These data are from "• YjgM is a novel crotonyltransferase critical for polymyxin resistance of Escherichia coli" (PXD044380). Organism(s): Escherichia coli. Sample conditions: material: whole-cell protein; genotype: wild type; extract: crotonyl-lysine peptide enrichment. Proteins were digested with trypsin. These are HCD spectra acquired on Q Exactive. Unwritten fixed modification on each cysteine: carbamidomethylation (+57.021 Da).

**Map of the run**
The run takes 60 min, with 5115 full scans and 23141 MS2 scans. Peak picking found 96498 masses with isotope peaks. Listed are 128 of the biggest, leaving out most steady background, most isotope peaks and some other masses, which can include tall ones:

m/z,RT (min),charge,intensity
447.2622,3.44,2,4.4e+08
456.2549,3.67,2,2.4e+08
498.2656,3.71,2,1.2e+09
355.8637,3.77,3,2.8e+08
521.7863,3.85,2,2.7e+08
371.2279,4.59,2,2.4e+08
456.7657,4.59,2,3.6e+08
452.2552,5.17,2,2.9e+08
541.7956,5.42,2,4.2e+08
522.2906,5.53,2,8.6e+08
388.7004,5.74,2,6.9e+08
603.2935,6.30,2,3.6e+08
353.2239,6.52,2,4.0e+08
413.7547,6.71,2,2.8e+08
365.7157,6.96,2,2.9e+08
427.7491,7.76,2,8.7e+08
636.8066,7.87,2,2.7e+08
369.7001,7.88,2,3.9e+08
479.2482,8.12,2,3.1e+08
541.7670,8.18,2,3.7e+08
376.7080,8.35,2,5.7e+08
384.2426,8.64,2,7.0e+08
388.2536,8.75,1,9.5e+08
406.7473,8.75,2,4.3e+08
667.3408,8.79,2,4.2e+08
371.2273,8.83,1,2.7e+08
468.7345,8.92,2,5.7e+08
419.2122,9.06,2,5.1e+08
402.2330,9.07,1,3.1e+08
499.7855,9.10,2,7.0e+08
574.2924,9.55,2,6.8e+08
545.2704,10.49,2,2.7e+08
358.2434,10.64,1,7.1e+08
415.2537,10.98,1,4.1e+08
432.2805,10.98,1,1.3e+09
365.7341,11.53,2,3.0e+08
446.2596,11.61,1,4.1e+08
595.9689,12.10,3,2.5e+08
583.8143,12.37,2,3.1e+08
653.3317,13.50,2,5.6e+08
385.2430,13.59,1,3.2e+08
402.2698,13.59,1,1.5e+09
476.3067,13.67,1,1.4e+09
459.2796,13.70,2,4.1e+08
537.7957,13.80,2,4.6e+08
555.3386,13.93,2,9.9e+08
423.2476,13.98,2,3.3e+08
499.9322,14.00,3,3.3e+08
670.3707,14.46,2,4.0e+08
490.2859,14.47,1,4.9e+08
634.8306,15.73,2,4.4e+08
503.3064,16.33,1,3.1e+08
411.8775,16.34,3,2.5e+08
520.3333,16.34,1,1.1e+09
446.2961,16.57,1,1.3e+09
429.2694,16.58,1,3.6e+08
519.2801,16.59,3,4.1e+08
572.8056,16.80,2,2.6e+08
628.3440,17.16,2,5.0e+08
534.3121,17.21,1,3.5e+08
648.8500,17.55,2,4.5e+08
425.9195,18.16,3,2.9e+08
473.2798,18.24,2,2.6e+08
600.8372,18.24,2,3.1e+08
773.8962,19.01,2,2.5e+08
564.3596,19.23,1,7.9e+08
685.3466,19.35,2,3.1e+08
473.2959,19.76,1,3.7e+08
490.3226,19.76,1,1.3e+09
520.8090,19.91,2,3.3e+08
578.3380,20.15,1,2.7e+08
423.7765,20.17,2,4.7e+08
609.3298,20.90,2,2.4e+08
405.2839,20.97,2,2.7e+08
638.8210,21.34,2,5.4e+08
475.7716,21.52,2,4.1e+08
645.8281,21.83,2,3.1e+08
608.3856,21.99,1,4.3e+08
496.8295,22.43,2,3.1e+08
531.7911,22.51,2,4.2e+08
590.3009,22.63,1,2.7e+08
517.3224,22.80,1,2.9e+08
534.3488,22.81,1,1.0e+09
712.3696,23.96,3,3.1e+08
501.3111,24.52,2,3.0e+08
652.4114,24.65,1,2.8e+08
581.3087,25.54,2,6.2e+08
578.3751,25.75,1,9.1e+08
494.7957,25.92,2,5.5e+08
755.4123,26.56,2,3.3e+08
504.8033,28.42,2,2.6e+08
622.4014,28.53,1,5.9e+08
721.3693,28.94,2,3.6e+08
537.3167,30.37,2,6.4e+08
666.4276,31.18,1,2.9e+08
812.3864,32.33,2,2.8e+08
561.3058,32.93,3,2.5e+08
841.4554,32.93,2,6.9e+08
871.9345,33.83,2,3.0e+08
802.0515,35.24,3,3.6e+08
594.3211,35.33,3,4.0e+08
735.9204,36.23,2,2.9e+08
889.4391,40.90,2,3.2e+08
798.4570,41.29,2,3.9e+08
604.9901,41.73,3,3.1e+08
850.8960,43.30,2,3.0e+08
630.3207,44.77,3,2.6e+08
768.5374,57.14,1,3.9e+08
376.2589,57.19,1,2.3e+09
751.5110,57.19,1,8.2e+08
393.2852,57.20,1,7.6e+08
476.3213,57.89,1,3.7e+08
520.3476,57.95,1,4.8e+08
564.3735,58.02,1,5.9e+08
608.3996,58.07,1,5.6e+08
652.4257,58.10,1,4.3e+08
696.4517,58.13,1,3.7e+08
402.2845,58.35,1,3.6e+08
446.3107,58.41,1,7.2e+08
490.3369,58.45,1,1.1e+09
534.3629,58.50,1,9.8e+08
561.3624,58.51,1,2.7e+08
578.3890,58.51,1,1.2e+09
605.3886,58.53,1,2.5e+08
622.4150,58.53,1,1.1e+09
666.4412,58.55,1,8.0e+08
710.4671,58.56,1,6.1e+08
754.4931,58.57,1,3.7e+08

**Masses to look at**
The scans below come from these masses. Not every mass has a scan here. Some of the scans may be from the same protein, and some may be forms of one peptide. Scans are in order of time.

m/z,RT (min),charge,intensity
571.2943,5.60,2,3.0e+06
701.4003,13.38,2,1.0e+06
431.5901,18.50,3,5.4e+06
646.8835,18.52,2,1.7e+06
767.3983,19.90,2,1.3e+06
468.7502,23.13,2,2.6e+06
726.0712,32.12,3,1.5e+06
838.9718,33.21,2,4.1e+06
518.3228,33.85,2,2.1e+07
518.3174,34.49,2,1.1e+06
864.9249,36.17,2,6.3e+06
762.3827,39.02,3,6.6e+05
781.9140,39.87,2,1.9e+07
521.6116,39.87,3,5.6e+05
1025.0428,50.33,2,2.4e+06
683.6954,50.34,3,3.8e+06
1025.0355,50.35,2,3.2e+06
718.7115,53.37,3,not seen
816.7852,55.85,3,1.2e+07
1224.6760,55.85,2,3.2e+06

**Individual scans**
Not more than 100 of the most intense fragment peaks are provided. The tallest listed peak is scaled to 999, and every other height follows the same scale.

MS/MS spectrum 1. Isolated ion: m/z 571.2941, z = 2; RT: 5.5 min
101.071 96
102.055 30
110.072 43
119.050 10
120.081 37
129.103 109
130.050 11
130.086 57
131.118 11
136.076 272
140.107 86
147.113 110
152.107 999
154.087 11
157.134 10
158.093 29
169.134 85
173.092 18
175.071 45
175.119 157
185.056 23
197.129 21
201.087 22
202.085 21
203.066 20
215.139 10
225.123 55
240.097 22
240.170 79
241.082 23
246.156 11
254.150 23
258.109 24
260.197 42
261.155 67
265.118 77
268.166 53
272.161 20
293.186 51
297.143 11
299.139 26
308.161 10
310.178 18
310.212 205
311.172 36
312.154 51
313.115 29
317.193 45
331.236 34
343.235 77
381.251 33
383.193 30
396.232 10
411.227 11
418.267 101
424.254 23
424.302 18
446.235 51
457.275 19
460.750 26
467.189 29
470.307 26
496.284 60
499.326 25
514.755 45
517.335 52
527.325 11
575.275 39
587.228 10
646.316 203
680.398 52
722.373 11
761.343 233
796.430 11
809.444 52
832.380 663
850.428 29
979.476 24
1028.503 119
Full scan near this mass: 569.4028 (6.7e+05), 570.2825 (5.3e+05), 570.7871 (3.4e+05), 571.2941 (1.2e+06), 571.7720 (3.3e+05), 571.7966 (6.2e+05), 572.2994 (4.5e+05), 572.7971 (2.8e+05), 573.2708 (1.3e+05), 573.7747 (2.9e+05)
Fragment matches: 102.055 -> E immonium; 158.093 -> y_1-NH3; 175.119 -> y_1; 246.156 -> y_2; 258.109 -> internal ADA; 293.186 -> b_2-NH3; 310.212 -> b_2; 317.193 -> y_3; 381.251 -> b_3; 383.193 -> internal K(+68.03)AD; 446.235 -> y_4; 514.755 -> y_9++; 575.275 -> y_5; 646.316 -> y_6; 761.343 -> y_7; 832.380 -> y_8; 1028.503 -> y_9
Proposed sequence: IK(+68.03)ADAEEAAR (99%)
From: Glycine--tRNA ligase beta subunit (glyS, P00961)

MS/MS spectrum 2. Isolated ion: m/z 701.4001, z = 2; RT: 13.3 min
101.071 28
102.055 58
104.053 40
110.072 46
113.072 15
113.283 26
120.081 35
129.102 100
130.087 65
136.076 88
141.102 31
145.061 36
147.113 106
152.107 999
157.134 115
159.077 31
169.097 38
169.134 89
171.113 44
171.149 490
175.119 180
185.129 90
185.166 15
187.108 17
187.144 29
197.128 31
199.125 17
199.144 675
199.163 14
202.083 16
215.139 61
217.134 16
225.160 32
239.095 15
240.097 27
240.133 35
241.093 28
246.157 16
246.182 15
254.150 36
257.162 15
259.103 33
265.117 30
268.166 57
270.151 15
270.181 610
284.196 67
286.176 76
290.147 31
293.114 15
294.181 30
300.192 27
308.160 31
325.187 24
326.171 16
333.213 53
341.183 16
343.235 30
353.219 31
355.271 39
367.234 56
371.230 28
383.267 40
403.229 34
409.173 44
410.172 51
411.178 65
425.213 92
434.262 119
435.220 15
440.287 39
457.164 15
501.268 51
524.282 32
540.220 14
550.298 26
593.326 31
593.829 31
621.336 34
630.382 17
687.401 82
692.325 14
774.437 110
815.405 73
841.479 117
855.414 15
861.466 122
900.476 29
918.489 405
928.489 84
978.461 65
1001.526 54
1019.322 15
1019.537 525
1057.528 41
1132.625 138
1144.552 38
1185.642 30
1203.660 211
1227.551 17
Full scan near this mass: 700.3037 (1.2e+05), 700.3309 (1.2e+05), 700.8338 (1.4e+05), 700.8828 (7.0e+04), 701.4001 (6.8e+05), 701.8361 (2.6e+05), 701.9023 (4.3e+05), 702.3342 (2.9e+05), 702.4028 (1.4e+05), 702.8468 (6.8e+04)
Fragment matches: 129.102 -> y_1-H2O; 130.087 -> y_1-NH3; 145.061 -> internal GS; 147.113 -> y_1; 157.134 -> internal AL-CO; 159.077 -> internal TG; 169.097 -> internal SV-H2O; 171.113 -> internal VA; 171.149 -> a_2; 185.129 -> internal AL; 187.108 -> internal SV; 187.144 -> internal LT-CO; 197.128 -> internal LT-H2O; 199.144 -> b_2; 215.139 -> internal LT; 246.182 -> y_2; 254.150 -> internal GK(+68.03); 268.166 -> internal ALT-H2O; 270.181 -> b_3; 284.196 -> internal VAL; 286.176 -> internal ALT; 333.213 -> y_3; 341.183 -> internal SGK(+68.03); 355.271 -> a_4; 383.267 -> b_4; 434.262 -> y_4; 501.268 -> y_10-H2O++; 593.326 -> y_12-H2O++; 593.829 -> y_12-H2O++ 13C; 630.382 -> y_5; 687.401 -> y_6; 774.437 -> y_7; 861.466 -> y_8; 900.476 -> y_9-H2O; 918.489 -> y_9; 1001.526 -> y_10-H2O; 1019.537 -> y_10; 1132.625 -> y_11; 1185.642 -> y_12-H2O; 1203.660 -> y_12
Proposed sequence: VVALTGSSGK(+68.03)TSVK (99%)
From: UDP-N-acetylmuramoyl-tripeptide--D-alanyl-D-alanine ligase (murF, P11880)

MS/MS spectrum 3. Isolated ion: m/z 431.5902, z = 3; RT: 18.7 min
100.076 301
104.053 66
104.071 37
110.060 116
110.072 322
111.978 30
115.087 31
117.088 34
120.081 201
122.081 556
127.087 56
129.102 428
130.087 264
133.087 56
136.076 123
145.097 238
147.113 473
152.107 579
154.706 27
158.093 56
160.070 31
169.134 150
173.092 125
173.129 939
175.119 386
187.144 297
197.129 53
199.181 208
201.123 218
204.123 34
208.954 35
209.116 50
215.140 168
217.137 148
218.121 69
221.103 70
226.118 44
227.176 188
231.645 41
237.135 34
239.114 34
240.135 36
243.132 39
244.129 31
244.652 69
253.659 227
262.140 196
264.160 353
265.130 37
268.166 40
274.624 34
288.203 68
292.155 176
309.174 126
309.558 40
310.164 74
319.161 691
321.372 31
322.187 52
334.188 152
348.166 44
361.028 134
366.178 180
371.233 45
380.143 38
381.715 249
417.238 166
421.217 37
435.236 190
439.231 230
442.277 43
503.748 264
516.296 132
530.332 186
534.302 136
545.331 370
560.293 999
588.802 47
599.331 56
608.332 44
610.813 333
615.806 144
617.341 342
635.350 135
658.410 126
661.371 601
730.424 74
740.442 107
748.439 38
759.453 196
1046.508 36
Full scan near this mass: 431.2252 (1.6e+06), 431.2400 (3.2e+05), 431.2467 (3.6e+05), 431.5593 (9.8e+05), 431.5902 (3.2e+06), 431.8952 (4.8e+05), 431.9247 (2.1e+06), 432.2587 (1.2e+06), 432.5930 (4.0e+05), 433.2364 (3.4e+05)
Fragment matches: 110.072 -> H immonium; 129.102 -> y_1-H2O; 130.087 -> y_1-NH3; 147.113 -> y_1; 169.134 -> a_2; 197.129 -> b_2; 209.116 -> b_4-H2O++; 218.121 -> b_4++; 244.129 -> y_2-H2O; 262.140 -> y_2; 264.160 -> y_5-H2O++; 309.174 -> b_6-H2O++; 319.161 -> y_3; 334.188 -> b_3; 371.233 -> y_7-H2O++; 435.236 -> b_4; 439.231 -> internal HTVT; 516.296 -> b_5-H2O; 534.302 -> b_5; 545.331 -> y_5; 617.341 -> b_6-H2O; 635.350 -> b_6; 658.410 -> y_6; 730.424 -> b_7-H2O; 748.439 -> b_7; 759.453 -> y_7
Proposed sequence: PVHTVTLLLGDK (99%)
From: Glycine--tRNA ligase beta subunit (glyS, P00961)

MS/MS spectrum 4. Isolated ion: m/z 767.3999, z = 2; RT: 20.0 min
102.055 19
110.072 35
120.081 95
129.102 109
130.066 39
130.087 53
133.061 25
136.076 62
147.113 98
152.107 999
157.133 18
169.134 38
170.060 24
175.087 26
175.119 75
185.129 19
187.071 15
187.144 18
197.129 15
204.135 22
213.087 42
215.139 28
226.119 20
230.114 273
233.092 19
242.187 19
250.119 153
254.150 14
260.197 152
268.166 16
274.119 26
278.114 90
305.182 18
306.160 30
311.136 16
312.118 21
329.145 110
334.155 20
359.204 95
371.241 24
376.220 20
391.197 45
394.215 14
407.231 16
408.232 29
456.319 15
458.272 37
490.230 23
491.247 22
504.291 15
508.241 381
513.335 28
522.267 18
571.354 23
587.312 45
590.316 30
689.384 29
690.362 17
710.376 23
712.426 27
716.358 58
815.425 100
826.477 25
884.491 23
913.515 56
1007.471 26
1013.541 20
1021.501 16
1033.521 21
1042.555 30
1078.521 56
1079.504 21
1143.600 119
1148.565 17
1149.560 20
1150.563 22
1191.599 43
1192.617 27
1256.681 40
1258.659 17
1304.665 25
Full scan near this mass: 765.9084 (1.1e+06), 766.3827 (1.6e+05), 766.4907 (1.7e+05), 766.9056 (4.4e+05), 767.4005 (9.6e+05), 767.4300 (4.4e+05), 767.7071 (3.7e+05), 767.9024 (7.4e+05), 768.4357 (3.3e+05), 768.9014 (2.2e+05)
Fragment matches: 102.055 -> E immonium; 110.072 -> H immonium; 133.061 -> y_1; 213.087 -> y_2-NH3; 230.114 -> y_2; 504.291 -> b_4; 690.362 -> b_6; 1007.471 -> b_9; 1078.521 -> b_10; 1191.599 -> b_11; 1304.665 -> b_12
Proposed sequence: AHVK(+68.03)GESTEALLPN (40%)
From: Glycine--tRNA ligase beta subunit (glyS, P00961), if the peptide is right

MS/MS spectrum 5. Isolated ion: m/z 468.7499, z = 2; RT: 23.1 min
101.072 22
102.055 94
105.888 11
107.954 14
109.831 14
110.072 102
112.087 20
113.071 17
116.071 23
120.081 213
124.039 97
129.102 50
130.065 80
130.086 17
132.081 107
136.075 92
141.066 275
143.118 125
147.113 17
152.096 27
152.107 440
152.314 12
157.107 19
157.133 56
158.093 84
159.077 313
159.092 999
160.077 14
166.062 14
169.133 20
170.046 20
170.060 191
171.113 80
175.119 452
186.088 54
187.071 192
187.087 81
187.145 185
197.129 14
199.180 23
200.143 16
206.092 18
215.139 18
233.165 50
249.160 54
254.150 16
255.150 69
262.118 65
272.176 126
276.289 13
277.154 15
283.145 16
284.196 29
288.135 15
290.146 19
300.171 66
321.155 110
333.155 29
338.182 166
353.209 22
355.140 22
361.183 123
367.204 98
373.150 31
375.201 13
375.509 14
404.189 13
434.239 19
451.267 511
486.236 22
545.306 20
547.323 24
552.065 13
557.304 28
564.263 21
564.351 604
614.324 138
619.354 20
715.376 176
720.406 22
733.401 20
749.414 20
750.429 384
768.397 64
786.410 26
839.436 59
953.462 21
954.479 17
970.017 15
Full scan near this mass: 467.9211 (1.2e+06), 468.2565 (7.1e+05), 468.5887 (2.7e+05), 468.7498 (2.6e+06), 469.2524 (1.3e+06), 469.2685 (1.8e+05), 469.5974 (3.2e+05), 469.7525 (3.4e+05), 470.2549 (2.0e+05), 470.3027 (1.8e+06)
Fragment matches: 102.055 -> E immonium; 112.087 -> R-NH3 immonium; 136.075 -> Y immonium; 157.107 -> y_1-H2O; 158.093 -> y_1-NH3; 159.077 -> a_2; 159.092 -> W immonium; 175.119 -> y_1; 187.071 -> b_2; 249.160 -> internal LY-CO; 272.176 -> internal WL-CO; 277.154 -> internal LY; 300.171 -> internal WL; 321.155 -> y_2-NH3; 338.182 -> y_2; 355.140 -> b_3-H2O; 367.204 -> y_5-NH3++; 373.150 -> b_3; 434.239 -> y_3-NH3; 451.267 -> y_3; 486.236 -> b_4; 547.323 -> y_4-NH3; 564.351 -> y_4; 733.401 -> y_5-NH3; 750.429 -> y_5
Proposed sequence: GEWLLYR (99%)
From: Glycine--tRNA ligase beta subunit (glyS, P00961)

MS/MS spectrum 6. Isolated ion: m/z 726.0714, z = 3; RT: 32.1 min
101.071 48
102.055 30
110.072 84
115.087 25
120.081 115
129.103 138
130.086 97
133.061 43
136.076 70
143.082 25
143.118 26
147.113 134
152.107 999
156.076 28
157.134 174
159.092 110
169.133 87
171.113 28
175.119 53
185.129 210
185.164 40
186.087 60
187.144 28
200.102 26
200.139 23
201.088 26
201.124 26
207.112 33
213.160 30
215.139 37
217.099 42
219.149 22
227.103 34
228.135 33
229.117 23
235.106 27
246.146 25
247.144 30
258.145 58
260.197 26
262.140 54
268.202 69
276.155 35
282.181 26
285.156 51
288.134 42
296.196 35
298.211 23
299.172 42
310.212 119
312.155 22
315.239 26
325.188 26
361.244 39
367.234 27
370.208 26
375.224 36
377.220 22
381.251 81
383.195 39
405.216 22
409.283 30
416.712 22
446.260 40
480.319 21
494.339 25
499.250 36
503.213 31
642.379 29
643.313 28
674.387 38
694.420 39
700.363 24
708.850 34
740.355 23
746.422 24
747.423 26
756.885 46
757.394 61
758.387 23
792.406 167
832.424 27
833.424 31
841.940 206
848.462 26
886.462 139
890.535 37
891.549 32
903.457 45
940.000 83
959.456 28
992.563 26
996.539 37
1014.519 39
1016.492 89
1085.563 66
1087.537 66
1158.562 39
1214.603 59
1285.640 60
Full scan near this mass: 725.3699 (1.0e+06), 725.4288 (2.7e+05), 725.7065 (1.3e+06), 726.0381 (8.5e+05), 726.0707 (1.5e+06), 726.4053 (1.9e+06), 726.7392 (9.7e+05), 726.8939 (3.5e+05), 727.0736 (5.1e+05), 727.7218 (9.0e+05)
Fragment matches: 101.071 -> Q immonium; 102.055 -> E immonium; 129.103 -> y_1-H2O; 130.086 -> y_1-NH3; 147.113 -> y_1; 157.134 -> a_2; 185.129 -> b_2; 258.145 -> y_2-H2O; 276.155 -> y_2; 285.156 -> internal VAN; 298.211 -> b_3; 299.172 -> internal ANL; 367.234 -> internal K(+68.03)VA; 370.208 -> internal ANLA; 381.251 -> internal ALK(+68.03); 409.283 -> internal LK(+68.03)V; 480.319 -> internal ALK(+68.03)V; 494.339 -> b_4; 499.250 -> y_8-NH3++; 643.313 -> y_11++; 674.387 -> y_5; 740.355 -> internal PDREIE; 756.885 -> y_13++; 792.406 -> y_14++; 833.424 -> y_15-NH3++; 841.940 -> y_15++; 886.462 -> y_7; 940.000 -> y_16++; 996.539 -> y_17++; 1014.519 -> y_8; 1085.563 -> y_9; 1214.603 -> y_10; 1285.640 -> y_11
Proposed sequence: LALK(+68.03)VANLAEAQPDREIEK (99%)
From: Glycine--tRNA ligase beta subunit (glyS, P00961)

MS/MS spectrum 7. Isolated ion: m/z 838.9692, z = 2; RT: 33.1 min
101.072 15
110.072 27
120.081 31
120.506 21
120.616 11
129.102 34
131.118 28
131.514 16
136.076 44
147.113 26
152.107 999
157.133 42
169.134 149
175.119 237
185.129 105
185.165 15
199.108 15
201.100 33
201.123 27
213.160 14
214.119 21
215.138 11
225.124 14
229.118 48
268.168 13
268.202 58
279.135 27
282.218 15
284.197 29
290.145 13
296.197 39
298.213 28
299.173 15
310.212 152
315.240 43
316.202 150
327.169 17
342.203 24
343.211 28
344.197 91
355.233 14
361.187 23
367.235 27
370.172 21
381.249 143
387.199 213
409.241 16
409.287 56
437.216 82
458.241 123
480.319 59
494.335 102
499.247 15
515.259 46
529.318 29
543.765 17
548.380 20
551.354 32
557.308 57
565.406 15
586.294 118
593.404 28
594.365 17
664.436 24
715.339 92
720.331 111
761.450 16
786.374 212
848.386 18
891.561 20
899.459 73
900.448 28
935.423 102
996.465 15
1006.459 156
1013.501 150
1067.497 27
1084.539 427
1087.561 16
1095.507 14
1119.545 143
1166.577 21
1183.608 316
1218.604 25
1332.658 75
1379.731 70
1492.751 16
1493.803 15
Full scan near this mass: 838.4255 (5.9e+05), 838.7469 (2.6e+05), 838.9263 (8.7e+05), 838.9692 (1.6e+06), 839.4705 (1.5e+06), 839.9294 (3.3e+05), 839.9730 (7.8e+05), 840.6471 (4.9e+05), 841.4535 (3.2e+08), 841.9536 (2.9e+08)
Against scan 6, the neutral mass is about 499.27 Da lighter. Recurring here: that scan's b_2, b_3 and b_4. Shifted by that mass: that scan's y_5 to 175.119 (y_1 here), y_7 to 387.199 (y_3 here), y_8 to 515.259 (y_4 here), y_9 to 586.294 (y_5 here), y_10 to 715.339 (y_6 here).
Fragment matches: 101.072 -> Q immonium; 157.133 -> a_2; 175.119 -> y_1; 185.129 -> b_2; 290.145 -> y_2; 298.213 -> b_3; 299.173 -> internal ANL; 367.235 -> internal K(+68.03)VA; 370.172 -> y_3-NH3; 381.249 -> internal ALK(+68.03); 387.199 -> y_3; 480.319 -> internal ALK(+68.03)V; 494.335 -> b_4; 515.259 -> y_4; 565.406 -> a_5; 586.294 -> y_5; 593.404 -> b_5; 664.436 -> b_6; 715.339 -> y_6; 761.450 -> b_7-NH3; 786.374 -> y_7; 891.561 -> b_8; 899.459 -> y_8; 1013.501 -> y_9; 1084.539 -> y_10; 1166.577 -> y_11-NH3; 1183.608 -> y_11; 1379.731 -> y_12
Proposed sequence: LALK(+68.03)VANLAEAQPDR (99%)
From: Glycine--tRNA ligase beta subunit (glyS, P00961)

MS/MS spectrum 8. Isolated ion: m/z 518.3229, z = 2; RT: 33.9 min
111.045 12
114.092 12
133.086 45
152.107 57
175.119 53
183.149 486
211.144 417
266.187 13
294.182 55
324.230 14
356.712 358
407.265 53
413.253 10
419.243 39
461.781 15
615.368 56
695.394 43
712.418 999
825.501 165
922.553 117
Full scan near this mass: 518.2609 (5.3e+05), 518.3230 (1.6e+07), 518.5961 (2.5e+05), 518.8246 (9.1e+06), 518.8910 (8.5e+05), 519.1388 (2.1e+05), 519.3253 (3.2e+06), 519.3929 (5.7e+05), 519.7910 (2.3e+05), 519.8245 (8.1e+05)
Fragment matches: 175.119 -> y_1; 183.149 -> a_2; 211.144 -> b_2; 266.187 -> internal PK(+68.03)-CO; 294.182 -> internal PK(+68.03); 324.230 -> b_3; 356.712 -> y_5++; 407.265 -> internal IPK(+68.03); 413.253 -> y_6++; 419.243 -> y_3; 461.781 -> y_7++; 615.368 -> y_4; 695.394 -> y_5-NH3; 712.418 -> y_5; 825.501 -> y_6; 922.553 -> y_7
Proposed sequence: LPIPK(+68.03)LMR (99%)
From: Glycine--tRNA ligase beta subunit (glyS, P00961)

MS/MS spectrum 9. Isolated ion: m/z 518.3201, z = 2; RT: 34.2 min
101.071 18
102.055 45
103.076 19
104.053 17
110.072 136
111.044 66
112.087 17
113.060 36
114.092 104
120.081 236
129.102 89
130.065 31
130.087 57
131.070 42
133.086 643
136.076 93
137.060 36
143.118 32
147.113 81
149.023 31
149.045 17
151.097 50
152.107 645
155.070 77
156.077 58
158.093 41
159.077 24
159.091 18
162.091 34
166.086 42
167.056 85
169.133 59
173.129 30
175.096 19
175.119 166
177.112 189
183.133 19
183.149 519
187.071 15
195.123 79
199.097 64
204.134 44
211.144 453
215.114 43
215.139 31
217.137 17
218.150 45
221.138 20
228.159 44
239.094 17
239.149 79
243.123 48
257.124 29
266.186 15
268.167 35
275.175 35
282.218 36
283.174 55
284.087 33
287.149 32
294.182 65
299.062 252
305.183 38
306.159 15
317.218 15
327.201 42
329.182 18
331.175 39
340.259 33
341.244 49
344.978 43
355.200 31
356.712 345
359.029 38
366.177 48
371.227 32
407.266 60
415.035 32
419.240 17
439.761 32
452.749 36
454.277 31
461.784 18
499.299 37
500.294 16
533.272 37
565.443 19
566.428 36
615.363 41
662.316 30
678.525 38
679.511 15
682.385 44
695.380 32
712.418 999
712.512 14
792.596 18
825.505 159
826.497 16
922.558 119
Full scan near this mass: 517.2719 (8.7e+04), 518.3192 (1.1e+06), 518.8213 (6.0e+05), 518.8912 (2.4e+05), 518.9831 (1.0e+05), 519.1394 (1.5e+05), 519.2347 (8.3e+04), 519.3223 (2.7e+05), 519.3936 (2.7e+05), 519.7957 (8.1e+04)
The same precursor as scan 8 and at about the same time. The peaks in common include that scan's y_1, y_3, y_4, y_5, y_5++, y_6, y_7 and y_7++.
Fragment matches: 104.053 -> M immonium; 112.087 -> R-NH3 immonium; 158.093 -> y_1-NH3; 175.119 -> y_1; 183.149 -> a_2; 211.144 -> b_2; 306.159 -> y_2; 356.712 -> y_5++; 407.266 -> internal IPK(+68.03); 419.240 -> y_3; 461.784 -> y_7++; 615.363 -> y_4; 695.380 -> y_5-NH3; 712.418 -> y_5; 825.505 -> y_6; 922.558 -> y_7
Proposed sequence: LPIPK(+68.03)LMR (90%)
From: Glycine--tRNA ligase beta subunit (glyS, P00961)

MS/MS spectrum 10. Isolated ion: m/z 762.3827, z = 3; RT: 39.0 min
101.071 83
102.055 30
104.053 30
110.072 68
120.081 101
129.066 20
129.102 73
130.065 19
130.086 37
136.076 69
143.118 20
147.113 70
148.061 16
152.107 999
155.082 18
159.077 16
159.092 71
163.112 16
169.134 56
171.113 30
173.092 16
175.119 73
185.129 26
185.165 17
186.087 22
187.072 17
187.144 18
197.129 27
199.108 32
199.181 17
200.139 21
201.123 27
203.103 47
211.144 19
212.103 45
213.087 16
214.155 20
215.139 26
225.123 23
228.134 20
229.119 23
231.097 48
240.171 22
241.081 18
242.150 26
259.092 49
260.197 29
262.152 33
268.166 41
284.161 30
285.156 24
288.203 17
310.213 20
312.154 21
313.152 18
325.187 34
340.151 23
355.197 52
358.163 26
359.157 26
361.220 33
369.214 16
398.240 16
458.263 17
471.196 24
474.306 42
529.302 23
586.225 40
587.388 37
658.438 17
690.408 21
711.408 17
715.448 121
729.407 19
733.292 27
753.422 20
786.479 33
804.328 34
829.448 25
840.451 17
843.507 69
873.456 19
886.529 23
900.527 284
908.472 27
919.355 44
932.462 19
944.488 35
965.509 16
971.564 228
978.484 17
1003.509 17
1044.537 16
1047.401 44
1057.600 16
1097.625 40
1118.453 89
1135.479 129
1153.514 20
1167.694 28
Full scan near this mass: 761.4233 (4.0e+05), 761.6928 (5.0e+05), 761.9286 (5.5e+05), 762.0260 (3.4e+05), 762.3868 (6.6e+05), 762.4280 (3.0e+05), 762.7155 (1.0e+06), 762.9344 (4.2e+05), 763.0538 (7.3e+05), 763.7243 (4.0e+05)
Fragment matches: 101.071 -> Q immonium; 110.072 -> H immonium; 120.081 -> F immonium; 175.119 -> y_1; 186.087 -> internal AGG; 242.150 -> internal GAL; 262.152 -> y_2; 325.187 -> internal K(+68.03)AG; 361.220 -> y_3; 471.196 -> b_4; 474.306 -> y_4; 586.225 -> b_5; 587.388 -> y_5; 715.448 -> y_7; 733.292 -> b_6; 786.479 -> y_8; 804.328 -> b_7; 843.507 -> y_9; 900.527 -> y_10; 919.355 -> b_8; 971.564 -> y_11; 1003.509 -> b_20-H2O++; 1047.401 -> b_9; 1118.453 -> b_10; 1167.694 -> y_12
Proposed sequence: FDAHDFADQAK(+68.03)AGGAGALLVSR (90%)
From: UDP-N-acetylmuramoyl-tripeptide--D-alanyl-D-alanine ligase (murF, P11880)

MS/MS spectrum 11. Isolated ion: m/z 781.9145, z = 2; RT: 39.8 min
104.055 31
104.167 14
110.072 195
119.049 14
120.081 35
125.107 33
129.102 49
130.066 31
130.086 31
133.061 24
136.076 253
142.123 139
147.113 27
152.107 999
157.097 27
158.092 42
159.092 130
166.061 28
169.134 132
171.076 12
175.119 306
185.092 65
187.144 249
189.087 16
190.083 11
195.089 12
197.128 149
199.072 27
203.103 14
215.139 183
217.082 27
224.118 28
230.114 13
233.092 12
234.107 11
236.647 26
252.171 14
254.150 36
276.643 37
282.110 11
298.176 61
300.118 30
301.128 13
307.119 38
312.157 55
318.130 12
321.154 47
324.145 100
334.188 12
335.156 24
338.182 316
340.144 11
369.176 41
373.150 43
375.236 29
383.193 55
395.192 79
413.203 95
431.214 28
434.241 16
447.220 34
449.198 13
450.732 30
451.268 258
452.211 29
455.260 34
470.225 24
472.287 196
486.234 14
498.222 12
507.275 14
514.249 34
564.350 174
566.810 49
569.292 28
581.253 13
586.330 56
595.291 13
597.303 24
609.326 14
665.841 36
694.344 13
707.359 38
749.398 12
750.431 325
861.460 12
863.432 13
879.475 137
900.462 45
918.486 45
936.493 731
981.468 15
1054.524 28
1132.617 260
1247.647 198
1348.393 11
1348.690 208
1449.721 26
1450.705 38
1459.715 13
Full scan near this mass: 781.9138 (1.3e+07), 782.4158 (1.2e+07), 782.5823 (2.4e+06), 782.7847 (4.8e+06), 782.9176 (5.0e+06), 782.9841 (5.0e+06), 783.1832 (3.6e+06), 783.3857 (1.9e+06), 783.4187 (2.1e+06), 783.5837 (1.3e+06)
Compared with scan 5, this peptide measures about 626.33 Da heavier. The peaks in common include that scan's y_1, y_2, y_3, y_4 and y_5.
Fragment matches: 136.076 -> Y immonium; 158.092 -> y_1-NH3; 159.092 -> W immonium; 175.119 -> y_1; 185.092 -> internal TT-H2O; 187.144 -> a_2; 189.087 -> internal TD-CO; 197.128 -> b_2-H2O; 199.072 -> internal TD-H2O; 203.103 -> internal TT; 215.139 -> b_2; 217.082 -> internal TD; 254.150 -> internal K(+68.03)G; 298.176 -> b_3-H2O; 300.118 -> internal TTD-H2O; 312.157 -> internal DK(+68.03); 318.130 -> internal TTD; 321.154 -> y_2-NH3; 338.182 -> y_2; 369.176 -> internal DK(+68.03)G; 373.150 -> internal GEW; 383.193 -> internal K(+68.03)GE; 413.203 -> b_4-H2O; 431.214 -> b_4; 434.241 -> y_3-NH3; 451.268 -> y_3; 470.225 -> internal TDK(+68.03)G; 486.234 -> internal GEWL; 498.222 -> internal DK(+68.03)GE; 514.249 -> internal TTDK(+68.03); 564.350 -> y_4; 566.810 -> y_8++; 609.326 -> b_5-H2O; 665.841 -> y_10-H2O++; 750.431 -> y_5; 861.460 -> y_6-H2O; 879.475 -> y_6; 918.486 -> y_7-H2O; 936.493 -> y_7; 981.468 -> b_8-H2O; 1132.617 -> y_8; 1247.647 -> y_9; 1348.690 -> y_10
Proposed sequence: LTTDK(+68.03)GEWLLYR (99%)
From: Glycine--tRNA ligase beta subunit (glyS, P00961)

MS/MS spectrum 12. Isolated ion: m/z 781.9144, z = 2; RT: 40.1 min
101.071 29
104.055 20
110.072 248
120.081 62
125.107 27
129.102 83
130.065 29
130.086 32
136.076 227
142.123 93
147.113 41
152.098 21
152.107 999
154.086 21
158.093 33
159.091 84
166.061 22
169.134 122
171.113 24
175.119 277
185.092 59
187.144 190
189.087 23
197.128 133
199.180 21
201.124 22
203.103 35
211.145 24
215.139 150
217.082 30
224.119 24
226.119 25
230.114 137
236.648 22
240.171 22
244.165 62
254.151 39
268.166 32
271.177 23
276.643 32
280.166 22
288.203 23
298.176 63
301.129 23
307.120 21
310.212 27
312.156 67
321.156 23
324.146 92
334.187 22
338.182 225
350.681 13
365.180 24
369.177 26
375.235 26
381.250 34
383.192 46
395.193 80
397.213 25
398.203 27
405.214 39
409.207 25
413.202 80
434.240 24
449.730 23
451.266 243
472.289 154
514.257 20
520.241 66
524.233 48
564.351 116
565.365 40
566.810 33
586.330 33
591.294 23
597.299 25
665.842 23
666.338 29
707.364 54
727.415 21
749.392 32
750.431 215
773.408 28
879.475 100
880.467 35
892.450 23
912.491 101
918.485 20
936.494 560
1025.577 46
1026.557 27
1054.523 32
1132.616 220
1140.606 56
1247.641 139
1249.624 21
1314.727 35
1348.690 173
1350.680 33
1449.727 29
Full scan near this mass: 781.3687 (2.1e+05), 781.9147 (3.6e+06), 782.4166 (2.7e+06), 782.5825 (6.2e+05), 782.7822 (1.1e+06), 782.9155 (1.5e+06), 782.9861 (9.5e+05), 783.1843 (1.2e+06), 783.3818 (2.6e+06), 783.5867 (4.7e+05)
Same precursor as scan 11 and at about the same time. Shared peaks include scan 11's y_4, y_5, y_6, y_7, y_8, y_8++, y_9 and y_10.
Fragment matches: 136.076 -> Y immonium; 158.093 -> y_1-NH3; 159.091 -> W immonium; 175.119 -> y_1; 185.092 -> internal TT-H2O; 187.144 -> a_2; 189.087 -> internal TD-CO; 197.128 -> b_2-H2O; 203.103 -> internal TT; 215.139 -> b_2; 217.082 -> internal TD; 254.151 -> internal K(+68.03)G; 298.176 -> b_3-H2O; 312.156 -> internal DK(+68.03); 321.156 -> y_2-NH3; 338.182 -> y_2; 365.180 -> internal K(+68.03)GE-H2O; 369.177 -> internal DK(+68.03)G; 383.192 -> internal K(+68.03)GE; 413.202 -> b_4-H2O; 434.240 -> y_3-NH3; 451.266 -> y_3; 564.351 -> y_4; 566.810 -> y_8++; 665.842 -> y_10-H2O++; 666.338 -> y_10-H2O++ 13C; 750.431 -> y_5; 773.408 -> precursor-NH3++; 879.475 -> y_6; 918.485 -> y_7-H2O; 936.494 -> y_7; 1132.616 -> y_8; 1247.641 -> y_9; 1348.690 -> y_10; 1449.727 -> y_11
Proposed sequence: LTTDK(+68.03)GEWLLYR (99%)
From: Glycine--tRNA ligase beta subunit (glyS, P00961)

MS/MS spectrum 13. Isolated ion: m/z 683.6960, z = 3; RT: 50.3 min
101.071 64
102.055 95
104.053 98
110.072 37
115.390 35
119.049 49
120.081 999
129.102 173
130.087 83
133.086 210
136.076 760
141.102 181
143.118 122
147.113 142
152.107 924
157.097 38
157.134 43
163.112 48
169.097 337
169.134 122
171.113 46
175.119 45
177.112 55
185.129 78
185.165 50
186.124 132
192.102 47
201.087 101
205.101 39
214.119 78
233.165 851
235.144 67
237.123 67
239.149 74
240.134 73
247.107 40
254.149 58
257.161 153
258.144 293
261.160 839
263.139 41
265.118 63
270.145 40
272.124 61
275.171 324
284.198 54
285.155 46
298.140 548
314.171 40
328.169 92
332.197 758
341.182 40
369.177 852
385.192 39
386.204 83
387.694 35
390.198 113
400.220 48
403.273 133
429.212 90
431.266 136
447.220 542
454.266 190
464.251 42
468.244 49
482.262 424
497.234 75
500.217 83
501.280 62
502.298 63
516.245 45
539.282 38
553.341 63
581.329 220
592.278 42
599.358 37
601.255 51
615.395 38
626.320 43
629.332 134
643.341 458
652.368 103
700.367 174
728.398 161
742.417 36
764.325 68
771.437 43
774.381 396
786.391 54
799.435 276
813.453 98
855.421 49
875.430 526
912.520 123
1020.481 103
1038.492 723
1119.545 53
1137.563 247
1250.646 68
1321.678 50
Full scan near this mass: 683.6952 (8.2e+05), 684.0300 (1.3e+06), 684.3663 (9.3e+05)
Fragment matches: 101.071 -> Q immonium; 102.055 -> E immonium; 104.053 -> M immonium; 120.081 -> F immonium; 129.102 -> y_1-H2O; 130.087 -> y_1-NH3; 136.076 -> Y immonium; 141.102 -> internal PA-CO; 143.118 -> internal AV-CO; 147.113 -> y_1; 157.134 -> internal LA-CO; 169.097 -> internal PA; 171.113 -> internal AV; 185.129 -> internal LA; 201.087 -> internal AE; 233.165 -> a_2; 235.144 -> internal VY-CO; 237.123 -> internal YT-CO; 247.107 -> internal YT-H2O; 254.149 -> internal K(+68.03)G; 257.161 -> y_2-H2O; 258.144 -> y_2-NH3; 261.160 -> b_2; 263.139 -> internal VY; 265.118 -> internal YT; 272.124 -> internal AEA; 275.171 -> y_2; 284.198 -> internal LAV; 298.140 -> internal PAE; 314.171 -> internal EAL; 328.169 -> internal MK(+68.03); 332.197 -> b_3; 369.177 -> internal K(+68.03)GD; 385.192 -> internal MK(+68.03)G; 387.694 -> y_6++; 390.198 -> y_3; 403.273 -> a_4; 429.212 -> y_4-H2O; 431.266 -> b_4; 447.220 -> y_4; 482.262 -> internal PAEAL; 497.234 -> internal K(+68.03)GDQ; 500.217 -> internal MK(+68.03)GD; 581.329 -> internal PAEALV; 592.278 -> internal YTMK(+68.03); 599.358 -> b_6; 626.320 -> y_5-NH3; 643.341 -> y_5; 728.398 -> b_7; 771.437 -> a_8; 774.381 -> y_6; 799.435 -> b_8; 875.430 -> y_7; 912.520 -> b_9; 1020.481 -> y_8-H2O; 1038.492 -> y_8; 1119.545 -> y_9-H2O; 1137.563 -> y_9; 1250.646 -> y_10; 1321.678 -> y_11
Proposed sequence: FLAVPAEALVYTMK(+68.03)GDQK (99%)
From: Glycine--tRNA ligase beta subunit (glyS, P00961)

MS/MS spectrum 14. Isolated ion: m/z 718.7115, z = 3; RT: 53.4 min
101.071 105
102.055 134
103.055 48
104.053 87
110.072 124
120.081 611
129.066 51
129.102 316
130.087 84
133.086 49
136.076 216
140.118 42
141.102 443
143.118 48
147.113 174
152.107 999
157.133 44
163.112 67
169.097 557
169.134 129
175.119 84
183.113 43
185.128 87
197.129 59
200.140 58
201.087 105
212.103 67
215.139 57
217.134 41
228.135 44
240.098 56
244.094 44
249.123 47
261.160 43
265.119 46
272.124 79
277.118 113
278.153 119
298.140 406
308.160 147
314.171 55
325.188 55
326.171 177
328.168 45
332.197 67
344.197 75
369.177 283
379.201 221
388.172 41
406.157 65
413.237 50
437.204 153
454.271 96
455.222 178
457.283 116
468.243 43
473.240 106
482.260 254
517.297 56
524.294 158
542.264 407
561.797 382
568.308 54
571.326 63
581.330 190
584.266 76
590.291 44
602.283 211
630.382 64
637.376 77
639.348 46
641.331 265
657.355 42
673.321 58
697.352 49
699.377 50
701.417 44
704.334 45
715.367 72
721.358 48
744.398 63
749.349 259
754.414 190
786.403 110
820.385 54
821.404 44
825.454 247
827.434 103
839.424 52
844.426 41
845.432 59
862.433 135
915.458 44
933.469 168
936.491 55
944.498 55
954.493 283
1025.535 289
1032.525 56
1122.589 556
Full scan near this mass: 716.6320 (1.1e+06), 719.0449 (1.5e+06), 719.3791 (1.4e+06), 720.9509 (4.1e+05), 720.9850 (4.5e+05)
Fragment matches: 102.055 -> E immonium; 104.053 -> M immonium; 120.081 -> F immonium; 129.102 -> y_1-H2O; 130.087 -> y_1-NH3; 136.076 -> Y immonium; 141.102 -> internal PA-CO; 147.113 -> y_1; 157.133 -> internal LA-CO; 169.097 -> internal PA; 169.134 -> internal VP-CO; 185.128 -> internal LA; 197.129 -> internal VP; 201.087 -> internal AE; 249.123 -> a_2; 261.160 -> internal FL; 265.119 -> internal YT; 272.124 -> internal AEA; 277.118 -> b_2; 278.153 -> y_2; 298.140 -> internal PAE; 308.160 -> internal EK(+68.03)-H2O; 314.171 -> internal EAL; 326.171 -> internal EK(+68.03); 332.197 -> internal FLA; 344.197 -> internal K(+68.03)F; 369.177 -> internal PAEA; 379.201 -> y_3; 406.157 -> b_3; 413.237 -> y_7++; 457.283 -> internal K(+68.03)FL; 473.240 -> internal EK(+68.03)F; 482.260 -> internal PAEAL; 542.264 -> y_4; 561.797 -> y_10++; 581.330 -> internal PAEALV; 584.266 -> b_4-H2O; 602.283 -> b_4; 641.331 -> y_5; 721.358 -> a_5; 749.349 -> b_5; 754.414 -> y_6; 825.454 -> y_7; 844.426 -> b_6-H2O; 862.433 -> b_6; 915.458 -> b_7-H2O; 933.469 -> b_7; 936.491 -> y_8-H2O; 954.493 -> y_8; 1025.535 -> y_9; 1122.589 -> y_10
Proposed sequence: FEEK(+68.03)FLAVPAEALVYTMK (99%)
From: Glycine--tRNA ligase beta subunit (glyS, P00961)

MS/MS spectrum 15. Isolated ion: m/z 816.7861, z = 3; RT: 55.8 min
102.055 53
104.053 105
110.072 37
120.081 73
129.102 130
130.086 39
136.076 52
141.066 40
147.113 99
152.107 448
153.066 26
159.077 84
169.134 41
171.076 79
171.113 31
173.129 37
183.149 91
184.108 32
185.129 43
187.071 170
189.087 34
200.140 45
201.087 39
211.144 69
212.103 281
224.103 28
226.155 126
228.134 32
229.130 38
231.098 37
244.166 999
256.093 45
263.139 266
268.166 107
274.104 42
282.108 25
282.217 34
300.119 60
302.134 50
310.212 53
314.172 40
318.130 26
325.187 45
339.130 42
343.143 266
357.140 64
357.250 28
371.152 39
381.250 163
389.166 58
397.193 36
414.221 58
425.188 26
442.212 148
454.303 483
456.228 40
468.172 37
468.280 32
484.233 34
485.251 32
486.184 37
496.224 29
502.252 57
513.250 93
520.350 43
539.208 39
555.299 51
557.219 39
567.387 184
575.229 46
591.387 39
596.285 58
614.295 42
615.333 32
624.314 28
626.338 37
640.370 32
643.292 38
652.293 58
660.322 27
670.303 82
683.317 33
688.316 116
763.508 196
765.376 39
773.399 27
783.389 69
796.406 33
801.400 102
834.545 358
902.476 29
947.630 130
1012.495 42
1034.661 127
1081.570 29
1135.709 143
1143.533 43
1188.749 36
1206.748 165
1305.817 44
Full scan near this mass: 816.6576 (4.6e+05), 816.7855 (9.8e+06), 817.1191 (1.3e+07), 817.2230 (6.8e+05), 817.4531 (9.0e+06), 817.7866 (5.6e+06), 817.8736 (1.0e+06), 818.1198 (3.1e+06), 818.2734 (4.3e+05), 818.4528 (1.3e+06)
Fragment matches: 102.055 -> E immonium; 104.053 -> M immonium; 129.102 -> y_1-H2O; 130.086 -> y_1-NH3; 147.113 -> y_1; 159.077 -> a_2; 171.076 -> internal ST-H2O; 171.113 -> internal VA; 183.149 -> internal LP-CO; 184.108 -> internal PN-CO; 185.129 -> internal AL; 187.071 -> b_2; 189.087 -> internal ST; 201.087 -> internal EA; 211.144 -> internal LP; 212.103 -> internal PN; 226.155 -> y_2-H2O; 231.098 -> internal TE; 244.166 -> y_2; 256.093 -> b_3-H2O; 268.166 -> internal AK(+68.03); 274.104 -> b_3; 282.217 -> internal K(+68.03)L-CO; 300.119 -> internal EST-H2O; 302.134 -> internal TEA; 310.212 -> internal K(+68.03)L; 314.172 -> internal EAL; 318.130 -> internal EST; 325.187 -> internal LPN; 343.143 -> internal PNM; 357.140 -> b_4-H2O; 357.250 -> y_3; 381.250 -> internal LAK(+68.03); 389.166 -> internal STEA; 442.212 -> internal PNMV; 454.303 -> y_4; 456.228 -> internal LPNM; 468.280 -> internal SLAK(+68.03); 486.184 -> b_5-H2O; 513.250 -> internal PNMVA; 520.350 -> internal K(+68.03)LPI; 557.219 -> b_6-H2O; 567.387 -> y_5; 575.229 -> b_6; 614.295 -> internal PNMVAT; 660.322 -> a_7; 670.303 -> b_7-H2O; 688.316 -> b_7; 763.508 -> y_6; 773.399 -> a_8; 783.389 -> b_8-H2O; 801.400 -> b_8; 834.545 -> y_7; 947.630 -> y_8; 1012.495 -> b_10; 1034.661 -> y_9; 1135.709 -> y_10; 1143.533 -> b_11; 1206.748 -> y_11; 1305.817 -> y_12
Proposed sequence: GESTEALLPNMVATSLAK(+68.03)LPIPK (99%)
From: Glycine--tRNA ligase beta subunit (glyS, P00961)

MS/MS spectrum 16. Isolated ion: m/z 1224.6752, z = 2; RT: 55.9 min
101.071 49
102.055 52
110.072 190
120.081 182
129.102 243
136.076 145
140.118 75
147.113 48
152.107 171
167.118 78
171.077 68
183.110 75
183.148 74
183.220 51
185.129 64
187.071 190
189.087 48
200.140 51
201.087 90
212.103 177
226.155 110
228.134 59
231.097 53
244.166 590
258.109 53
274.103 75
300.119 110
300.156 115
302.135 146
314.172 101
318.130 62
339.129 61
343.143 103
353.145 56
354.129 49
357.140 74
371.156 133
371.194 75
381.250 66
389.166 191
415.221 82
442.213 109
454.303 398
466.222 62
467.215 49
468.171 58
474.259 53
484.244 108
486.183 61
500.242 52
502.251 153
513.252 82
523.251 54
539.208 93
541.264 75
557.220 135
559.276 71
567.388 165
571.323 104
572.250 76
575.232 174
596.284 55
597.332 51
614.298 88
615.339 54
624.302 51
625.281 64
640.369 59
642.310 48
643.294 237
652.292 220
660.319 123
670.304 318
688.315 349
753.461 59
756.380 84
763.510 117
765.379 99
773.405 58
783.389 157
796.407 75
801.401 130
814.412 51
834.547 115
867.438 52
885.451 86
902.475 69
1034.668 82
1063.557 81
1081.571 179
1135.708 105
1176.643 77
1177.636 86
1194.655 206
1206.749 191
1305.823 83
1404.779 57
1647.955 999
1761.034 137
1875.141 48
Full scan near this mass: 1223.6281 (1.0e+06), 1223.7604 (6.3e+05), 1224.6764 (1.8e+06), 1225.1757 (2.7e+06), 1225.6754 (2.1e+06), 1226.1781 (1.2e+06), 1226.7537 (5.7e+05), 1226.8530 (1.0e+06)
The same neutral mass as scan 15, in a different charge state and at about the same time. Recurring here: scan 15's y_4, y_5, y_6, y_7, y_9, y_10, y_11 and y_12.
Fragment matches: 102.055 -> E immonium; 129.102 -> y_1-H2O; 147.113 -> y_1; 187.071 -> b_2; 226.155 -> y_2-H2O; 244.166 -> y_2; 274.103 -> b_3; 300.119 -> internal EST-H2O; 302.135 -> internal TEA; 314.172 -> internal EAL; 318.130 -> internal EST; 343.143 -> internal PNM; 357.140 -> b_4-H2O; 381.250 -> internal LAK(+68.03); 389.166 -> internal STEA; 415.221 -> internal TEAL; 442.213 -> internal PNMV; 454.303 -> y_4; 486.183 -> b_5-H2O; 513.252 -> internal PNMVA; 557.220 -> b_6-H2O; 567.388 -> y_5; 575.232 -> b_6; 614.298 -> internal PNMVAT; 660.319 -> a_7; 670.304 -> b_7-H2O; 688.315 -> b_7; 763.510 -> y_6; 773.405 -> a_8; 783.389 -> b_8-H2O; 801.401 -> b_8; 834.547 -> y_7; 1034.668 -> y_9; 1135.708 -> y_10; 1206.749 -> y_11; 1305.823 -> y_12; 1647.955 -> y_15; 1761.034 -> y_16
Proposed sequence: GESTEALLPNMVATSLAK(+68.03)LPIPK (99%)
From: Glycine--tRNA ligase beta subunit (glyS, P00961)

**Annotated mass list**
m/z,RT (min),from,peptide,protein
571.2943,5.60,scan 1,IK(+68.03)ADAEEAAR,glyS
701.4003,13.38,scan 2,VVALTGSSGK(+68.03)TSVK,murF
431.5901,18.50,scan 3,PVHTVTLLLGDK,glyS
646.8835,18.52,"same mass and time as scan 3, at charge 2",PVHTVTLLLGDK,glyS
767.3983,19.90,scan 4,AHVK(+68.03)GESTEALLPN (only a guess),"glyS, if the peptide is right"
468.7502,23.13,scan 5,GEWLLYR,glyS
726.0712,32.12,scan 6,LALK(+68.03)VANLAEAQPDREIEK,glyS
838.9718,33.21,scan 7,LALK(+68.03)VANLAEAQPDR,glyS
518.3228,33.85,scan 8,LPIPK(+68.03)LMR,glyS
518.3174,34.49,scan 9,LPIPK(+68.03)LMR,glyS
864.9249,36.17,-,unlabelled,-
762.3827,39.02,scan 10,FDAHDFADQAK(+68.03)AGGAGALLVSR,murF
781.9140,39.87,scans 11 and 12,LTTDK(+68.03)GEWLLYR,glyS
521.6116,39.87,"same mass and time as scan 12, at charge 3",LTTDK(+68.03)GEWLLYR,glyS
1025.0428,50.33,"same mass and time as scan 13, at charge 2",FLAVPAEALVYTMK(+68.03)GDQK,glyS
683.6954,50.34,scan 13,FLAVPAEALVYTMK(+68.03)GDQK,glyS
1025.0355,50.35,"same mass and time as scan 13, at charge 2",FLAVPAEALVYTMK(+68.03)GDQK,glyS
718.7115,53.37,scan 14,FEEK(+68.03)FLAVPAEALVYTMK,glyS
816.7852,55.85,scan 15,GESTEALLPNMVATSLAK(+68.03)LPIPK,glyS
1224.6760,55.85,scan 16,GESTEALLPNMVATSLAK(+68.03)LPIPK,glyS

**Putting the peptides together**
- Scans 1, 3, 5, 6, 7, 8, 9, 11, 12, 13, 14, 15 and 16: 10 peptides of Glycine--tRNA ligase beta subunit (glyS, P00961). These scans cover residues 54-72, 108-119, 124-149, 160-171, 226-235 and 265-286 of its 689 residues. Scan 4 may belong here too.
- Scans 2 and 10: 2 peptides of UDP-N-acetylmuramoyl-tripeptide--D-alanyl-D-alanine ligase (murF, P11880). These scans cover residues 48-69 and 102-115 of its 452 residues.